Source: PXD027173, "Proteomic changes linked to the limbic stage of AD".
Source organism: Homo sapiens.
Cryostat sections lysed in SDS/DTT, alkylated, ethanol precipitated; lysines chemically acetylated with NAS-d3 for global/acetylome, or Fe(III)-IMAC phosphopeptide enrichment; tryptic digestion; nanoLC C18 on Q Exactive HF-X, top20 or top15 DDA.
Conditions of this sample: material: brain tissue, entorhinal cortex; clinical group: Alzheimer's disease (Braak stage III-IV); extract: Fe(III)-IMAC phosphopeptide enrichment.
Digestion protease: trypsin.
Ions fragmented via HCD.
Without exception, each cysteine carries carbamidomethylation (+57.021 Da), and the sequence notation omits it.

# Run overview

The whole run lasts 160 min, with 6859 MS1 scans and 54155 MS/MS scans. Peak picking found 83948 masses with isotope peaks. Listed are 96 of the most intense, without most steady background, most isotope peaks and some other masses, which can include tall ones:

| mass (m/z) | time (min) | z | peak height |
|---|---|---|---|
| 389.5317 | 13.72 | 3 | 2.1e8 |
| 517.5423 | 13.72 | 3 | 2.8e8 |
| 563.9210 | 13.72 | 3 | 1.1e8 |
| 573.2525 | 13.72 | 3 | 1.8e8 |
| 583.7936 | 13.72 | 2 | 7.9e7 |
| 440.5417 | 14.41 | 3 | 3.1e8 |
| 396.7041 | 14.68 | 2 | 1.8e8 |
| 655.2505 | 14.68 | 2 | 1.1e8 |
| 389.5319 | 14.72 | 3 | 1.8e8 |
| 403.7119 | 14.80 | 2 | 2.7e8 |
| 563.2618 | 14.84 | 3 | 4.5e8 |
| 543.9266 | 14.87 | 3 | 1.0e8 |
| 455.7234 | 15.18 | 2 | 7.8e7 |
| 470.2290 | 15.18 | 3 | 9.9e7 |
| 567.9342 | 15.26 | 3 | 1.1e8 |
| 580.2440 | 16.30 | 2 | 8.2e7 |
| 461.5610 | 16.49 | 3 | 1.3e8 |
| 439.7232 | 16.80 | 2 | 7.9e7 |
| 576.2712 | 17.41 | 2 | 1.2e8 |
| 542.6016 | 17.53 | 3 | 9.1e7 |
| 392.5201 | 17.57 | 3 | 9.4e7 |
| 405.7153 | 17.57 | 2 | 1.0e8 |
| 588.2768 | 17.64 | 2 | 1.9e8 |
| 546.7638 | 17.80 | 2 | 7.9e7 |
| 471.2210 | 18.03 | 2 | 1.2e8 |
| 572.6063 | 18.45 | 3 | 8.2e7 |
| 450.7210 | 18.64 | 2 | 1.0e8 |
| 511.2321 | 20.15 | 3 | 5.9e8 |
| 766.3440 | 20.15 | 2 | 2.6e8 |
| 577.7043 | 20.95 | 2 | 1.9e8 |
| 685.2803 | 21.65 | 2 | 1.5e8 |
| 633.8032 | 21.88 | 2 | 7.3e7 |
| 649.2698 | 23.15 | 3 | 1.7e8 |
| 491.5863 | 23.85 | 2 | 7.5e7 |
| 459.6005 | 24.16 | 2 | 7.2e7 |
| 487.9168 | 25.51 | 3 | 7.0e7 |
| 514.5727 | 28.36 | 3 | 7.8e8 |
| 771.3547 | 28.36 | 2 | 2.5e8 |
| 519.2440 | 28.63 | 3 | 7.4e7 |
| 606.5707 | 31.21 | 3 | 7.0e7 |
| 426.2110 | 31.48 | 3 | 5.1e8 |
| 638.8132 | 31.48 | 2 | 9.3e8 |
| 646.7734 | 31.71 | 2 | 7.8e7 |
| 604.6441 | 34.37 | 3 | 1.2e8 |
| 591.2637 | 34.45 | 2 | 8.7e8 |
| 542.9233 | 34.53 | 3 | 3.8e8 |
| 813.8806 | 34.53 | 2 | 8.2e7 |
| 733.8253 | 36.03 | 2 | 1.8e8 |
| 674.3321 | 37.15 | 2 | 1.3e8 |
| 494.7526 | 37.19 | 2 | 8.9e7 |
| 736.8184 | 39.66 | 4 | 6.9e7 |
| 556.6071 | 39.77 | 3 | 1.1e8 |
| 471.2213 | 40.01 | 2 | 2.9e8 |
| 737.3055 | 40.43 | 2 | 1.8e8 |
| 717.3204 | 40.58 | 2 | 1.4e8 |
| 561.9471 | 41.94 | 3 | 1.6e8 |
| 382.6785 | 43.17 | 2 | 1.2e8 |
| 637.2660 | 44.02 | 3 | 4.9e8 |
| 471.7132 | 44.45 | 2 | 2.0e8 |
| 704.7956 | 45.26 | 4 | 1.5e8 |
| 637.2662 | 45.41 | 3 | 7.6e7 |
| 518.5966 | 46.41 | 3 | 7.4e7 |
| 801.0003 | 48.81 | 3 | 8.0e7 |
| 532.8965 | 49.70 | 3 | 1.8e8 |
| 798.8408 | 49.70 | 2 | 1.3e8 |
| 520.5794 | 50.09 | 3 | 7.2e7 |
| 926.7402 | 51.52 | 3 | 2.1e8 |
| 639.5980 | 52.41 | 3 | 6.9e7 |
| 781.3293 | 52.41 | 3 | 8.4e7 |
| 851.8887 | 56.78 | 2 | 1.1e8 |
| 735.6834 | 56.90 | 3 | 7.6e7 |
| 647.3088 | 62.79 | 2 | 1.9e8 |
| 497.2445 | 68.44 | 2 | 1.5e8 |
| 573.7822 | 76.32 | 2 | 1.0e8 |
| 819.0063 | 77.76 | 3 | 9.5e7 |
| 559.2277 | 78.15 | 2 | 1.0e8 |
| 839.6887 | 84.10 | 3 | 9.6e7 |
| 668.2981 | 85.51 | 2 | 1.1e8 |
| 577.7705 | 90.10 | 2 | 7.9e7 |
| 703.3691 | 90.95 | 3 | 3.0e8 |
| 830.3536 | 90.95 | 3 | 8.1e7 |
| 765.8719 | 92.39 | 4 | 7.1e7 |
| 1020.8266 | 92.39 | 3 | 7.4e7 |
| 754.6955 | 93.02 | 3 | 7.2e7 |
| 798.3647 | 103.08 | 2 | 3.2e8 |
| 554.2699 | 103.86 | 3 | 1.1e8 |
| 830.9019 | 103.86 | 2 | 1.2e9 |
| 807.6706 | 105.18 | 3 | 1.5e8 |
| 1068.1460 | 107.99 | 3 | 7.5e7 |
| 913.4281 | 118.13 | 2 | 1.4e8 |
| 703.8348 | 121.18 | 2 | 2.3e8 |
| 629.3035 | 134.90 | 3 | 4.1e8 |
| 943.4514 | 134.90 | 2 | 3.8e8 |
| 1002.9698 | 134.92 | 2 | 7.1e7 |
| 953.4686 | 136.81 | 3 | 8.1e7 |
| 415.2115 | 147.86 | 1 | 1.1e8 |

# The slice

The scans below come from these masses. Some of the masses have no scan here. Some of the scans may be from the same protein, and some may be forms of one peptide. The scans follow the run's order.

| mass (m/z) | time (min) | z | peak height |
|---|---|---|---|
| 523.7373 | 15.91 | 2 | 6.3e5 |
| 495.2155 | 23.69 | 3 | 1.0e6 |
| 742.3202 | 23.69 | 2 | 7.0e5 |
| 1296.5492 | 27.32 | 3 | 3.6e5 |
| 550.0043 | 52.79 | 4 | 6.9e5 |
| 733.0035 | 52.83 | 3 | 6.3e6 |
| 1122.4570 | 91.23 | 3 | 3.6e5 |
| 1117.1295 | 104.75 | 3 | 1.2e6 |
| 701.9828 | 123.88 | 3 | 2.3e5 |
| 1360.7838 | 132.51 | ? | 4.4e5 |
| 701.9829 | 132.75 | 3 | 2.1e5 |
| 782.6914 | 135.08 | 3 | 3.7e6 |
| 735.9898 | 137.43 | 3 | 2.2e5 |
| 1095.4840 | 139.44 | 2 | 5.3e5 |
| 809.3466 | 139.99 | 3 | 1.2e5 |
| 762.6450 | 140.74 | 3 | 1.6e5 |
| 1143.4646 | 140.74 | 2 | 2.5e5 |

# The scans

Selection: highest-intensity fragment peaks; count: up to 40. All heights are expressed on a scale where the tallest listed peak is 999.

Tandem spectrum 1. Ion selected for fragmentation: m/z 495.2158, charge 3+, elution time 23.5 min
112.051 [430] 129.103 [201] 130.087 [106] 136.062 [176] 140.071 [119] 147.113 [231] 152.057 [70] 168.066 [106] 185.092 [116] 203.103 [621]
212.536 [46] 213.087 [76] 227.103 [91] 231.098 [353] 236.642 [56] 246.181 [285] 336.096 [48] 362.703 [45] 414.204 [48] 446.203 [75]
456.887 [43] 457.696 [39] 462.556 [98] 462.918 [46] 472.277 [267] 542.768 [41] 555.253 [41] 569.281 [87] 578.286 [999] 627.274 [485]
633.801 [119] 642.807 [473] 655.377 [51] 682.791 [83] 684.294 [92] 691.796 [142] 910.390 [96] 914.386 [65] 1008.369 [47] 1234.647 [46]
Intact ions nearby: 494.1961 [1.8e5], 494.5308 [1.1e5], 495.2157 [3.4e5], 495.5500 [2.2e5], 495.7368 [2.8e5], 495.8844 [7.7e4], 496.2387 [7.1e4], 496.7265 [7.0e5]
Possible sequences:
1) TEAREES[Phospho]EPEVK	near certain, 99%
Source protein: Microtubule-associated protein 1A (MAP1A, P78559)
What each peak is: 147.113 y1 | 246.181 y2 | 472.277 y4 | 236.642 y4++ | 627.274 y10++ | 691.796 y11++ | 231.098 b2 | 129.103 y1-H2O | 130.087 y1-NH3 | 542.768 y9-H3PO4++ | 578.286 y10-H3PO4++ | 642.807 y11-H3PO4++ | 682.791 y11-H2O++ | 213.087 b2-H2O | 914.386 b8-H3PO4 | 457.696 b8-H3PO4++ | 203.103 a2 | 462.556 parent-H3PO4+++ | 227.103 internal EP

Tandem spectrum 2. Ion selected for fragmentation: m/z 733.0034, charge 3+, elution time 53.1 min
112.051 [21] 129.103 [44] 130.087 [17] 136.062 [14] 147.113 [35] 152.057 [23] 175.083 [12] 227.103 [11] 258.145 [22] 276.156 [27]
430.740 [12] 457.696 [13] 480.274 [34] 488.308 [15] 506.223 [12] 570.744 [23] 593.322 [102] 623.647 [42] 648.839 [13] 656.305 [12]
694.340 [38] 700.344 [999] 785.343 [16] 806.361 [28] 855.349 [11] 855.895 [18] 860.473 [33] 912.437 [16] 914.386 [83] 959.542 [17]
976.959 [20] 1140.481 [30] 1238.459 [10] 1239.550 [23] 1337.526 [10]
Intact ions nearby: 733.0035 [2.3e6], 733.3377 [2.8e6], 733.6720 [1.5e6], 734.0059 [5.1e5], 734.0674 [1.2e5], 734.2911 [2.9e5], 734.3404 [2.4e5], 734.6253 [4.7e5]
Against scan 1, the neutral mass is about 713.36 Da heavier. Recurring here: that scan's y1. Moved by the same mass, divided by the ion's charge: that scan's y2 to 959.542 (y8 here), y4++ to 593.322 (y10++ here).
Possible sequences:
1) TEAREES[Phospho]EPEVKEDVIEK	likely, 70%
2) T[Phospho]EAREESEPEVKEDVIEK	long shot, 25%
Source protein: Microtubule-associated protein 1A (MAP1A, P78559)
What each peak is (best match): 147.113 y1 | 276.156 y2 | 488.308 y4 | 860.473 y7 | 430.740 y7++ | 959.542 y8 | 480.274 y8++ | 593.322 y10++ | 656.305 y16+++ | 1238.459 b10 | 1337.526 b11 | 855.349 b14++ | 129.103 y1-H2O | 130.087 y1-NH3 | 258.145 y2-H2O | 648.839 y11-H2O++ | 785.343 b7-H3PO4 | 914.386 b8-H3PO4 | 457.696 b8-H3PO4++ | 506.223 b9-H3PO4++ | 1140.481 b10-H3PO4 | 570.744 b10-H3PO4++ | 1239.550 b11-H3PO4 | 806.361 b14-H3PO4++ | 855.895 b15-H3PO4++ | 912.437 b16-H3PO4++ | 976.959 b17-H3PO4++ | 700.344 parent-H3PO4+++ | 227.103 internal EP

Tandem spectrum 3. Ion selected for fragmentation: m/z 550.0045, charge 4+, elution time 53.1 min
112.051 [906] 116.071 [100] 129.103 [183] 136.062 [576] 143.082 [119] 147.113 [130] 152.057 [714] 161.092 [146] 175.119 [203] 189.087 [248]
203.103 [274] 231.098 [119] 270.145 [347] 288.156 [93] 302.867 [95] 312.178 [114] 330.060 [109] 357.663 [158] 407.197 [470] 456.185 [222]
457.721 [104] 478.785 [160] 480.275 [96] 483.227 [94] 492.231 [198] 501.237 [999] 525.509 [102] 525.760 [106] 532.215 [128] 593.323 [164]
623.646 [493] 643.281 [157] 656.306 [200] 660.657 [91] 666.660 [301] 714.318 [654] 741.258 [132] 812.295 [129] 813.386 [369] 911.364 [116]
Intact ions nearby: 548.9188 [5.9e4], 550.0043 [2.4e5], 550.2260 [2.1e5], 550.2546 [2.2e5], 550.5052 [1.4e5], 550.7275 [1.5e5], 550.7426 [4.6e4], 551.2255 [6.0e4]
Relative to scan 1, this peptide measures about 713.36 Da heavier. The peaks in common include scan 1's b2 and y1. Moved by the same mass, divided by the ion's charge: that scan's y4++ to 593.323 (y10++ here).
Possible sequences:
1) TEAREES[Phospho]EPEVKEDVIEK	toss-up, 55%
Source protein: Microtubule-associated protein 1A (MAP1A, P78559), if the peptide is right
What each peak is: 147.113 y1 | 480.275 y8++ | 593.323 y10++ | 656.306 y16+++ | 231.098 b2 | 129.103 y1-H2O | 203.103 a2 | 525.509 parent-H3PO4++++ | 525.760 parent-H3PO4++++ M+1

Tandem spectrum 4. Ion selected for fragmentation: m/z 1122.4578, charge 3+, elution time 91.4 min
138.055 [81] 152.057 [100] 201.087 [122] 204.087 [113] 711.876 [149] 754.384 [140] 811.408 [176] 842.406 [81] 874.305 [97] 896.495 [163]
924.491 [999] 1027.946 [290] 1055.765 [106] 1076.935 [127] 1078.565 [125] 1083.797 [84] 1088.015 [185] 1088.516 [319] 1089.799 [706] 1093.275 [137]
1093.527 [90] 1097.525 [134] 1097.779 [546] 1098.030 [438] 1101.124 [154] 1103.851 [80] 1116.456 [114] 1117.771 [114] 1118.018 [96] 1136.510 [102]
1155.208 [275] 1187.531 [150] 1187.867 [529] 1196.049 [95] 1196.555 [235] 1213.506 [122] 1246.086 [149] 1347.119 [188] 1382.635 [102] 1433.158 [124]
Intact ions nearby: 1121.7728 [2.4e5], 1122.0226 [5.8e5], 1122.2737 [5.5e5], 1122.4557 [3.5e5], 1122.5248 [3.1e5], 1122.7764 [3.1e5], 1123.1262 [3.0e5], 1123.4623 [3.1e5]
Possible sequences:
1) AELEEM[Oxidation]EEVHPS[Phospho]DEEEEDATKAEGFYQK	long shot, 30%
2) AELEEM[Oxidation]EEVHPSDEEEEDAT[Phospho]KAEGFYQK	long shot, 25%
Source protein: Microtubule-associated protein 1A (MAP1A, P78559), if the peptide is right
What each peak is (best match): 842.406 y7 | 1076.935 y18++ | 1055.765 y26+++ | 201.087 b2 | 1213.506 b10 | 1027.946 y18-H3PO4++ | 1089.799 parent-H3PO4+++ | 1101.124 parent-CH4SO+++ | 1116.456 parent-H2O+++

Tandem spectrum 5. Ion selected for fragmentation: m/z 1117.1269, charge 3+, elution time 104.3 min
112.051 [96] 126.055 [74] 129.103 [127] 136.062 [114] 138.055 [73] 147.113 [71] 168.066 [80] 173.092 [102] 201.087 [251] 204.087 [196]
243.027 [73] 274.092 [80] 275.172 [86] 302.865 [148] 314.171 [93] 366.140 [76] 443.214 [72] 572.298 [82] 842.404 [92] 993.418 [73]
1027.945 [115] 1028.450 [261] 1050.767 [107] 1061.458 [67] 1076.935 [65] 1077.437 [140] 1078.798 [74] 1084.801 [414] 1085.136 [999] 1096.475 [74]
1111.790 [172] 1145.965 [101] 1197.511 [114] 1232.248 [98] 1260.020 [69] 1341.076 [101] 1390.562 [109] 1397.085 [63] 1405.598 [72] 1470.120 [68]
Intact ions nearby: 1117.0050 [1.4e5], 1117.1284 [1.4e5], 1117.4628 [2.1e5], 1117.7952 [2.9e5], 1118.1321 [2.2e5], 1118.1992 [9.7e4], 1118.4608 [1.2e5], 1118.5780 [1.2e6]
Possible sequences:
1) AELEEMEEVHPS[Phospho]DEEEEDATKAEGFYQK	toss-up, 55%
2) AELEEMEEVHPSDEEEEDAT[Phospho]KAEGFYQK	long shot, 35%
Source protein: Microtubule-associated protein 1A (MAP1A, P78559)
What each peak is (best match): 147.113 y1 | 275.172 y2 | 842.404 y7 | 1076.935 y18++ | 201.087 b2 | 314.171 b3 | 443.214 b4 | 1197.511 b10 | 129.103 y1-H2O | 1027.945 y18-H3PO4++ | 1096.475 y19-H3PO4++ | 173.092 a2 | 1028.450 y18-H3PO4++ M+1 | 1077.437 y18++ M+1

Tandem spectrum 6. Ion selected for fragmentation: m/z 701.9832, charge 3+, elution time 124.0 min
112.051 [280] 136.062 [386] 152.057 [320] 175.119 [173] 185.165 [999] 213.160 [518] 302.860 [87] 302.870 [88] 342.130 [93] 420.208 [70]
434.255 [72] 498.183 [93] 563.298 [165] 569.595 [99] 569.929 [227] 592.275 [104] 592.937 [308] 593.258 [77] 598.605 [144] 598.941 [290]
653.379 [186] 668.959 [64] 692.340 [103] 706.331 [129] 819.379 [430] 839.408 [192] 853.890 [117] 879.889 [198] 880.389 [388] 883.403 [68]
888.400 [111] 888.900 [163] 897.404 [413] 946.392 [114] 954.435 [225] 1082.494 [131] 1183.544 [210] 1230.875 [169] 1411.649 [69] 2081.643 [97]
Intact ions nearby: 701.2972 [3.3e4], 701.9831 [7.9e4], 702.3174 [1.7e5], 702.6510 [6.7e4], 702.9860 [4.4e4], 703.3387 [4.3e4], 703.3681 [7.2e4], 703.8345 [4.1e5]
Possible sequences:
1) VLSS[Phospho]PEDLTQDFEEMKR	near certain, 98%
Source protein: Microtubule-associated protein 1A (MAP1A, P78559)
What each peak is: 175.119 y1 | 434.255 y3 | 563.298 y4 | 692.340 y5 | 839.408 y6 | 420.208 y6++ | 954.435 y7 | 1082.494 y8 | 1183.544 y9 | 592.275 y9++ | 1411.649 y11 | 706.331 y11++ | 819.379 y13++ | 946.392 y15++ | 668.959 y16+++ | 213.160 b2 | 853.890 y14-H3PO4++ | 897.404 y15-H3PO4++ | 185.165 a2 | 342.130 internal PED

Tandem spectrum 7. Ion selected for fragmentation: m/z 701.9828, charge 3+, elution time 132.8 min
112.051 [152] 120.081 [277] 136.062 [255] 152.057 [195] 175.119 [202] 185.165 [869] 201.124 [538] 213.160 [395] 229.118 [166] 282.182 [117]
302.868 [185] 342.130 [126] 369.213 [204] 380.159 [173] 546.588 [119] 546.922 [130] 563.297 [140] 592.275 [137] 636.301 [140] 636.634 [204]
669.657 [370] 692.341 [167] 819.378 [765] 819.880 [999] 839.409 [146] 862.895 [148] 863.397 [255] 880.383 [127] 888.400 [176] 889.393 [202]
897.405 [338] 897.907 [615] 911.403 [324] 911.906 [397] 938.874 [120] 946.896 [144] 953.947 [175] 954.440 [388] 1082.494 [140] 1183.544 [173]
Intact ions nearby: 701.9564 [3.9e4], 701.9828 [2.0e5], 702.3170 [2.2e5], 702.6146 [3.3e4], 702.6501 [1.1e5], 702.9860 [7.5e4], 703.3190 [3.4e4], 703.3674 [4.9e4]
Same precursor as scan 6, but 9 min later. A modification may sit on another residue here, which would move the fragments between the two sites. Shared peaks include that scan's y4, y5, y6, y7, y8, y9, y9++ and y13++.
Possible sequences:
1) VLS[Phospho]SPEDLTQDFEEMKR	likely, 80%
2) VLSS[Phospho]PEDLTQDFEEMKR	long shot, 15%
Source protein: Microtubule-associated protein 1A (MAP1A, P78559)
What each peak is (best match): 175.119 y1 | 563.297 y4 | 692.341 y5 | 839.409 y6 | 954.440 y7 | 1082.494 y8 | 1183.544 y9 | 592.275 y9++ | 819.378 y13++ | 862.895 y14++ | 213.160 b2 | 380.159 b3 | 897.405 y15-H3PO4++ | 953.947 y16-H3PO4++ | 282.182 b3-H3PO4 | 369.213 b4-H3PO4 | 185.165 a2 | 201.124 internal DL-CO | 229.118 internal DL | 342.130 internal PED | 120.081 immonium F | 819.880 y13++ M+1 | 863.397 y14++ M+1 | 897.907 y15-H3PO4++ M+1

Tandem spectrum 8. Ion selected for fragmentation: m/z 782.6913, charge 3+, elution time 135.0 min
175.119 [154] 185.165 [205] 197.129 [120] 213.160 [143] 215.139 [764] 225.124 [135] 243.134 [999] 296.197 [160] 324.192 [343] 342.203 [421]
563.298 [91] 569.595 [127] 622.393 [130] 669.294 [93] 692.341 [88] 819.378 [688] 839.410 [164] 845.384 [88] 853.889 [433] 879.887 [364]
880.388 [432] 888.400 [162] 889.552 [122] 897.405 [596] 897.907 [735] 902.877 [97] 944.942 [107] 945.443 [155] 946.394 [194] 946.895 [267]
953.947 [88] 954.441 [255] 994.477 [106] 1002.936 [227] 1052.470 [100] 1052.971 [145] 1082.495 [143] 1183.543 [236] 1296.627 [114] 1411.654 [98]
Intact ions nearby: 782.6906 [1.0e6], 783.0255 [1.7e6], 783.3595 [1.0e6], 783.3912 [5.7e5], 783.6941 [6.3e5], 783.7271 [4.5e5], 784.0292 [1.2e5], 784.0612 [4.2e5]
Relative to scan 6, this peptide measures about 242.12 Da heavier. Shared peaks include that scan's y5, y6, y7, y8, y9, y11, y13++ and y15++.
Possible sequences:
1) ELVLSS[Phospho]PEDLTQDFEEMKR	near certain, 99%
Source protein: Microtubule-associated protein 1A (MAP1A, P78559)
What each peak is: 175.119 y1 | 563.298 y4 | 692.341 y5 | 839.410 y6 | 954.441 y7 | 1082.495 y8 | 1183.543 y9 | 1296.627 y10 | 1411.654 y11 | 819.378 y13++ | 902.877 y14++ | 946.394 y15++ | 1002.936 y16++ | 1052.470 y17++ | 243.134 b2 | 342.203 b3 | 853.889 y14-H3PO4++ | 897.405 y15-H3PO4++ | 953.947 y16-H3PO4++ | 225.124 b2-H2O | 324.192 b3-H2O | 215.139 a2 | 185.165 internal LV-CO | 213.160 internal LV | 897.907 y15-H3PO4++ M+1 | 946.895 y15++ M+1 | 1052.971 y17++ M+1

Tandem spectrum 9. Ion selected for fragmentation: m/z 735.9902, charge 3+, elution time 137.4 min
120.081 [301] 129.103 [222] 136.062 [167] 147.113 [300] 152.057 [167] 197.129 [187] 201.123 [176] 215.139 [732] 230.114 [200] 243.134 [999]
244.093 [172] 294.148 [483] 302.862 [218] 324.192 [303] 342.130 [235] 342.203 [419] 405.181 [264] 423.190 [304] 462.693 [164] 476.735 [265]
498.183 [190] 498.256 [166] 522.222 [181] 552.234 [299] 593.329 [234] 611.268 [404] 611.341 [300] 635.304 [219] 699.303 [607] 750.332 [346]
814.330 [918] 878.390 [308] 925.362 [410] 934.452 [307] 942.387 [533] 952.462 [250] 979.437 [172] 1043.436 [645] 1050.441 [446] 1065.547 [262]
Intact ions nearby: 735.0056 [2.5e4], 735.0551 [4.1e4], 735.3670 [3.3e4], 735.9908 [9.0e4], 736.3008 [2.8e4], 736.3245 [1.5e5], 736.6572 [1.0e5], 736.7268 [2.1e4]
Compared with scan 8, this peptide measures about 140.10 Da lighter. The peaks in common include that scan's b2 and b3. Moved by the same mass: scan 8's y4 to 423.190 (y3 here), y5 to 552.234 (y4 here), y6 to 699.303 (y5 here), y7 to 814.330 (y6 here), y8 to 942.387 (y7 here).
Possible sequences:
1) ELVLSS[Phospho]PEDLTQDFEEM[Oxidation]K	likely, 80%
2) ELVLS[Phospho]SPEDLTQDFEEM[Oxidation]K	long shot, 20%
Source protein: Microtubule-associated protein 1A (MAP1A, P78559)
What each peak is (best match): 147.113 y1 | 294.148 y2 | 423.190 y3 | 552.234 y4 | 699.303 y5 | 814.330 y6 | 942.387 y7 | 1043.436 y8 | 522.222 y8++ | 243.134 b2 | 342.203 b3 | 1050.441 b9 | 129.103 y1-H2O | 405.181 y3-H2O | 635.304 y5-CH4SO | 750.332 y6-CH4SO | 878.390 y7-CH4SO | 925.362 y7-NH3 | 462.693 y7-H2O++ | 979.437 y8-CH4SO | 324.192 b3-H2O | 611.341 b6-H3PO4 | 952.462 b9-H3PO4 | 1065.547 b10-H3PO4 | 215.139 a2 | 201.123 internal LS | 230.114 internal TQ | 244.093 internal QD | 342.130 internal PED | 120.081 immonium F

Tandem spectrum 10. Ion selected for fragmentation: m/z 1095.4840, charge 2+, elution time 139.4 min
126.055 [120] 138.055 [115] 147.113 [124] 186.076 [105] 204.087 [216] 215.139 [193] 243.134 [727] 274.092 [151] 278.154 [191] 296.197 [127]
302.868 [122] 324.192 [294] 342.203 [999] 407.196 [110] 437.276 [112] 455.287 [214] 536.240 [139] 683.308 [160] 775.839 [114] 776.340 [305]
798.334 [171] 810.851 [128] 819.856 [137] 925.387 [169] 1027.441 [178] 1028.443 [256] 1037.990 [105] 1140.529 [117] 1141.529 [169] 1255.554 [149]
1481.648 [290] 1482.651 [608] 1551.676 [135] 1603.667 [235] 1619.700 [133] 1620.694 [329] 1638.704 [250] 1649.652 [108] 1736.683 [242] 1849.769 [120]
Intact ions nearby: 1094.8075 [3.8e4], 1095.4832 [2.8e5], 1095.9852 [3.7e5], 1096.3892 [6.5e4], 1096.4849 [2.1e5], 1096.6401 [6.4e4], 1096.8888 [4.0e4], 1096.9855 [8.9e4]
Against scan 8, the neutral mass is about 156.10 Da lighter. The peaks in common include that scan's b2 and b3. Shifted by that mass: that scan's y4 to 407.196 (y3 here), y5 to 536.240 (y4 here), y6 to 683.308 (y5 here), y7 to 798.334 (y6 here), y9 to 1027.441 (y8 here).
Possible sequences:
1) ELVLSS[Phospho]PEDLTQDFEEMK	near certain, 98%
Source protein: Microtubule-associated protein 1A (MAP1A, P78559)
What each peak is: 147.113 y1 | 278.154 y2 | 407.196 y3 | 536.240 y4 | 683.308 y5 | 798.334 y6 | 1027.441 y8 | 1140.529 y9 | 1255.554 y10 | 1481.648 y12 | 243.134 b2 | 342.203 b3 | 455.287 b4 | 775.839 y13-H3PO4++ | 324.192 b3-H2O | 437.276 b4-H2O | 215.139 a2

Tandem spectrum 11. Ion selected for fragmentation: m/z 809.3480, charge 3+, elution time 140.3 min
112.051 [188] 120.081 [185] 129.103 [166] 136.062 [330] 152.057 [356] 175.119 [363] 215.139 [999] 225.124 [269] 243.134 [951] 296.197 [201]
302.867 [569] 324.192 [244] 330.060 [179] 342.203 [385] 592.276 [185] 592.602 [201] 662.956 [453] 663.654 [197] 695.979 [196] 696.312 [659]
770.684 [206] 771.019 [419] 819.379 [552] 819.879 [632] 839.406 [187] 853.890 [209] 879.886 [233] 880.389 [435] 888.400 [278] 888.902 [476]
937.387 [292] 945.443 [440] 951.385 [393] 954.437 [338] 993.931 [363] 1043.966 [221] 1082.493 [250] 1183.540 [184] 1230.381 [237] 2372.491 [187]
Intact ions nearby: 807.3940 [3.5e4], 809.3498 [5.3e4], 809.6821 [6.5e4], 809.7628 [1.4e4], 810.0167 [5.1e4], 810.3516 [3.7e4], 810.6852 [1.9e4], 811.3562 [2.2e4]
Relative to scan 8, this peptide measures about 79.97 Da heavier. The peaks in common include scan 8's b2, b3, y1, y6, y7, y8, y9 and y13++.
Possible sequences:
1) ELVLS[Phospho]S[Phospho]PEDLTQDFEEMKR	near certain, 99%
Source protein: Microtubule-associated protein 1A (MAP1A, P78559)
What each peak is: 175.119 y1 | 839.406 y6 | 954.437 y7 | 1082.493 y8 | 1183.540 y9 | 592.276 y9++ | 819.379 y13++ | 243.134 b2 | 342.203 b3 | 853.890 y14-H3PO4++ | 937.387 y15-H3PO4++ | 993.931 y16-H3PO4++ | 225.124 b2-H2O | 324.192 b3-H2O | 215.139 a2 | 120.081 immonium F | 819.879 y13++ M+1

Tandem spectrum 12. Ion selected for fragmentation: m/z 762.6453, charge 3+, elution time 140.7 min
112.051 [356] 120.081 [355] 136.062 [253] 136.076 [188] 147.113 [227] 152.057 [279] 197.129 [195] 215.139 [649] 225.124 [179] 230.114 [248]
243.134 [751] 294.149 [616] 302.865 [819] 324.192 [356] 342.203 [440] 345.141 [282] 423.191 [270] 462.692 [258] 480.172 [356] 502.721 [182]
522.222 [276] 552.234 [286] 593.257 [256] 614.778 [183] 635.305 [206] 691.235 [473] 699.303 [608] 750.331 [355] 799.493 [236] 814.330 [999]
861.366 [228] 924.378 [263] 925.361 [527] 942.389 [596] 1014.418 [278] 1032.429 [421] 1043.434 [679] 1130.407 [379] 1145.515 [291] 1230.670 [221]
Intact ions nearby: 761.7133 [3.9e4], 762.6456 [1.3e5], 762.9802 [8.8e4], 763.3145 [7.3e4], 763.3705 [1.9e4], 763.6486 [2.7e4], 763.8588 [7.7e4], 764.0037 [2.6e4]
Compared with scan 10, the neutral mass is about 95.96 Da heavier. Recurring here: scan 10's b2, b3 and y1.
Possible sequences:
1) ELVLS[Phospho]S[Phospho]PEDLTQDFEEM[Oxidation]K	near certain, 99%
Source protein: Microtubule-associated protein 1A (MAP1A, P78559)
What each peak is: 147.113 y1 | 294.149 y2 | 423.191 y3 | 552.234 y4 | 699.303 y5 | 814.330 y6 | 942.389 y7 | 1043.434 y8 | 522.222 y8++ | 243.134 b2 | 342.203 b3 | 1130.407 b9 | 635.305 y5-CH4SO | 750.331 y6-CH4SO | 924.378 y7-H2O | 925.361 y7-NH3 | 462.692 y7-H2O++ | 225.124 b2-H2O | 324.192 b3-H2O | 1032.429 b9-H3PO4 | 1145.515 b10-H3PO4 | 215.139 a2 | 230.114 internal TQ | 345.141 internal TQD | 120.081 immonium F

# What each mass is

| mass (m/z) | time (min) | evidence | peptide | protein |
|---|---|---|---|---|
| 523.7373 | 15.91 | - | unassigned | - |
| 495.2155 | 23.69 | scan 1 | TEAREES[Phospho]EPEVK | MAP1A |
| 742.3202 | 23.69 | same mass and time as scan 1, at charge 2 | TEAREES[Phospho]EPEVK | MAP1A |
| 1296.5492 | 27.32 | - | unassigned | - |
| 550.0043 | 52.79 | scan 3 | TEAREES[Phospho]EPEVKEDVIEK (uncertain) | MAP1A, if the peptide is right |
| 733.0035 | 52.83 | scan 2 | TEAREES[Phospho]EPEVKEDVIEK (site uncertain) | MAP1A |
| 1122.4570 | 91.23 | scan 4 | AELEEM[Oxidation]EEVHPS[Phospho]DEEEEDATKAEGFYQK (only a guess) | MAP1A, if the peptide is right |
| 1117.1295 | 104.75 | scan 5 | AELEEMEEVHPS[Phospho]DEEEEDATKAEGFYQK (site uncertain) | MAP1A |
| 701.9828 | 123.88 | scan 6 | VLSS[Phospho]PEDLTQDFEEMKR | MAP1A |
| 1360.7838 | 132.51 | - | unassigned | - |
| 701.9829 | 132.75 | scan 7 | VLS[Phospho]SPEDLTQDFEEMKR (site uncertain) | MAP1A |
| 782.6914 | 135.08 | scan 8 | ELVLSS[Phospho]PEDLTQDFEEMKR | MAP1A |
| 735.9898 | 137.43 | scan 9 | ELVLSS[Phospho]PEDLTQDFEEM[Oxidation]K (site uncertain) | MAP1A |
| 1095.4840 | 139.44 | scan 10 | ELVLSS[Phospho]PEDLTQDFEEMK | MAP1A |
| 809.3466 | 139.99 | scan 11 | ELVLS[Phospho]S[Phospho]PEDLTQDFEEMKR | MAP1A |
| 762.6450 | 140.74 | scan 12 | ELVLS[Phospho]S[Phospho]PEDLTQDFEEM[Oxidation]K | MAP1A |
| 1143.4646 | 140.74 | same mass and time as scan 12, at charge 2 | ELVLS[Phospho]S[Phospho]PEDLTQDFEEM[Oxidation]K | MAP1A |

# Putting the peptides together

- Scans 1, 2, 5, 6, 7, 8, 9, 10, 11 and 12: 6 peptides of Microtubule-associated protein 1A (MAP1A, P78559). These scans cover residues 522-540 and 638-683 of its 2803 residues. Scans 3 and 4 may belong here too.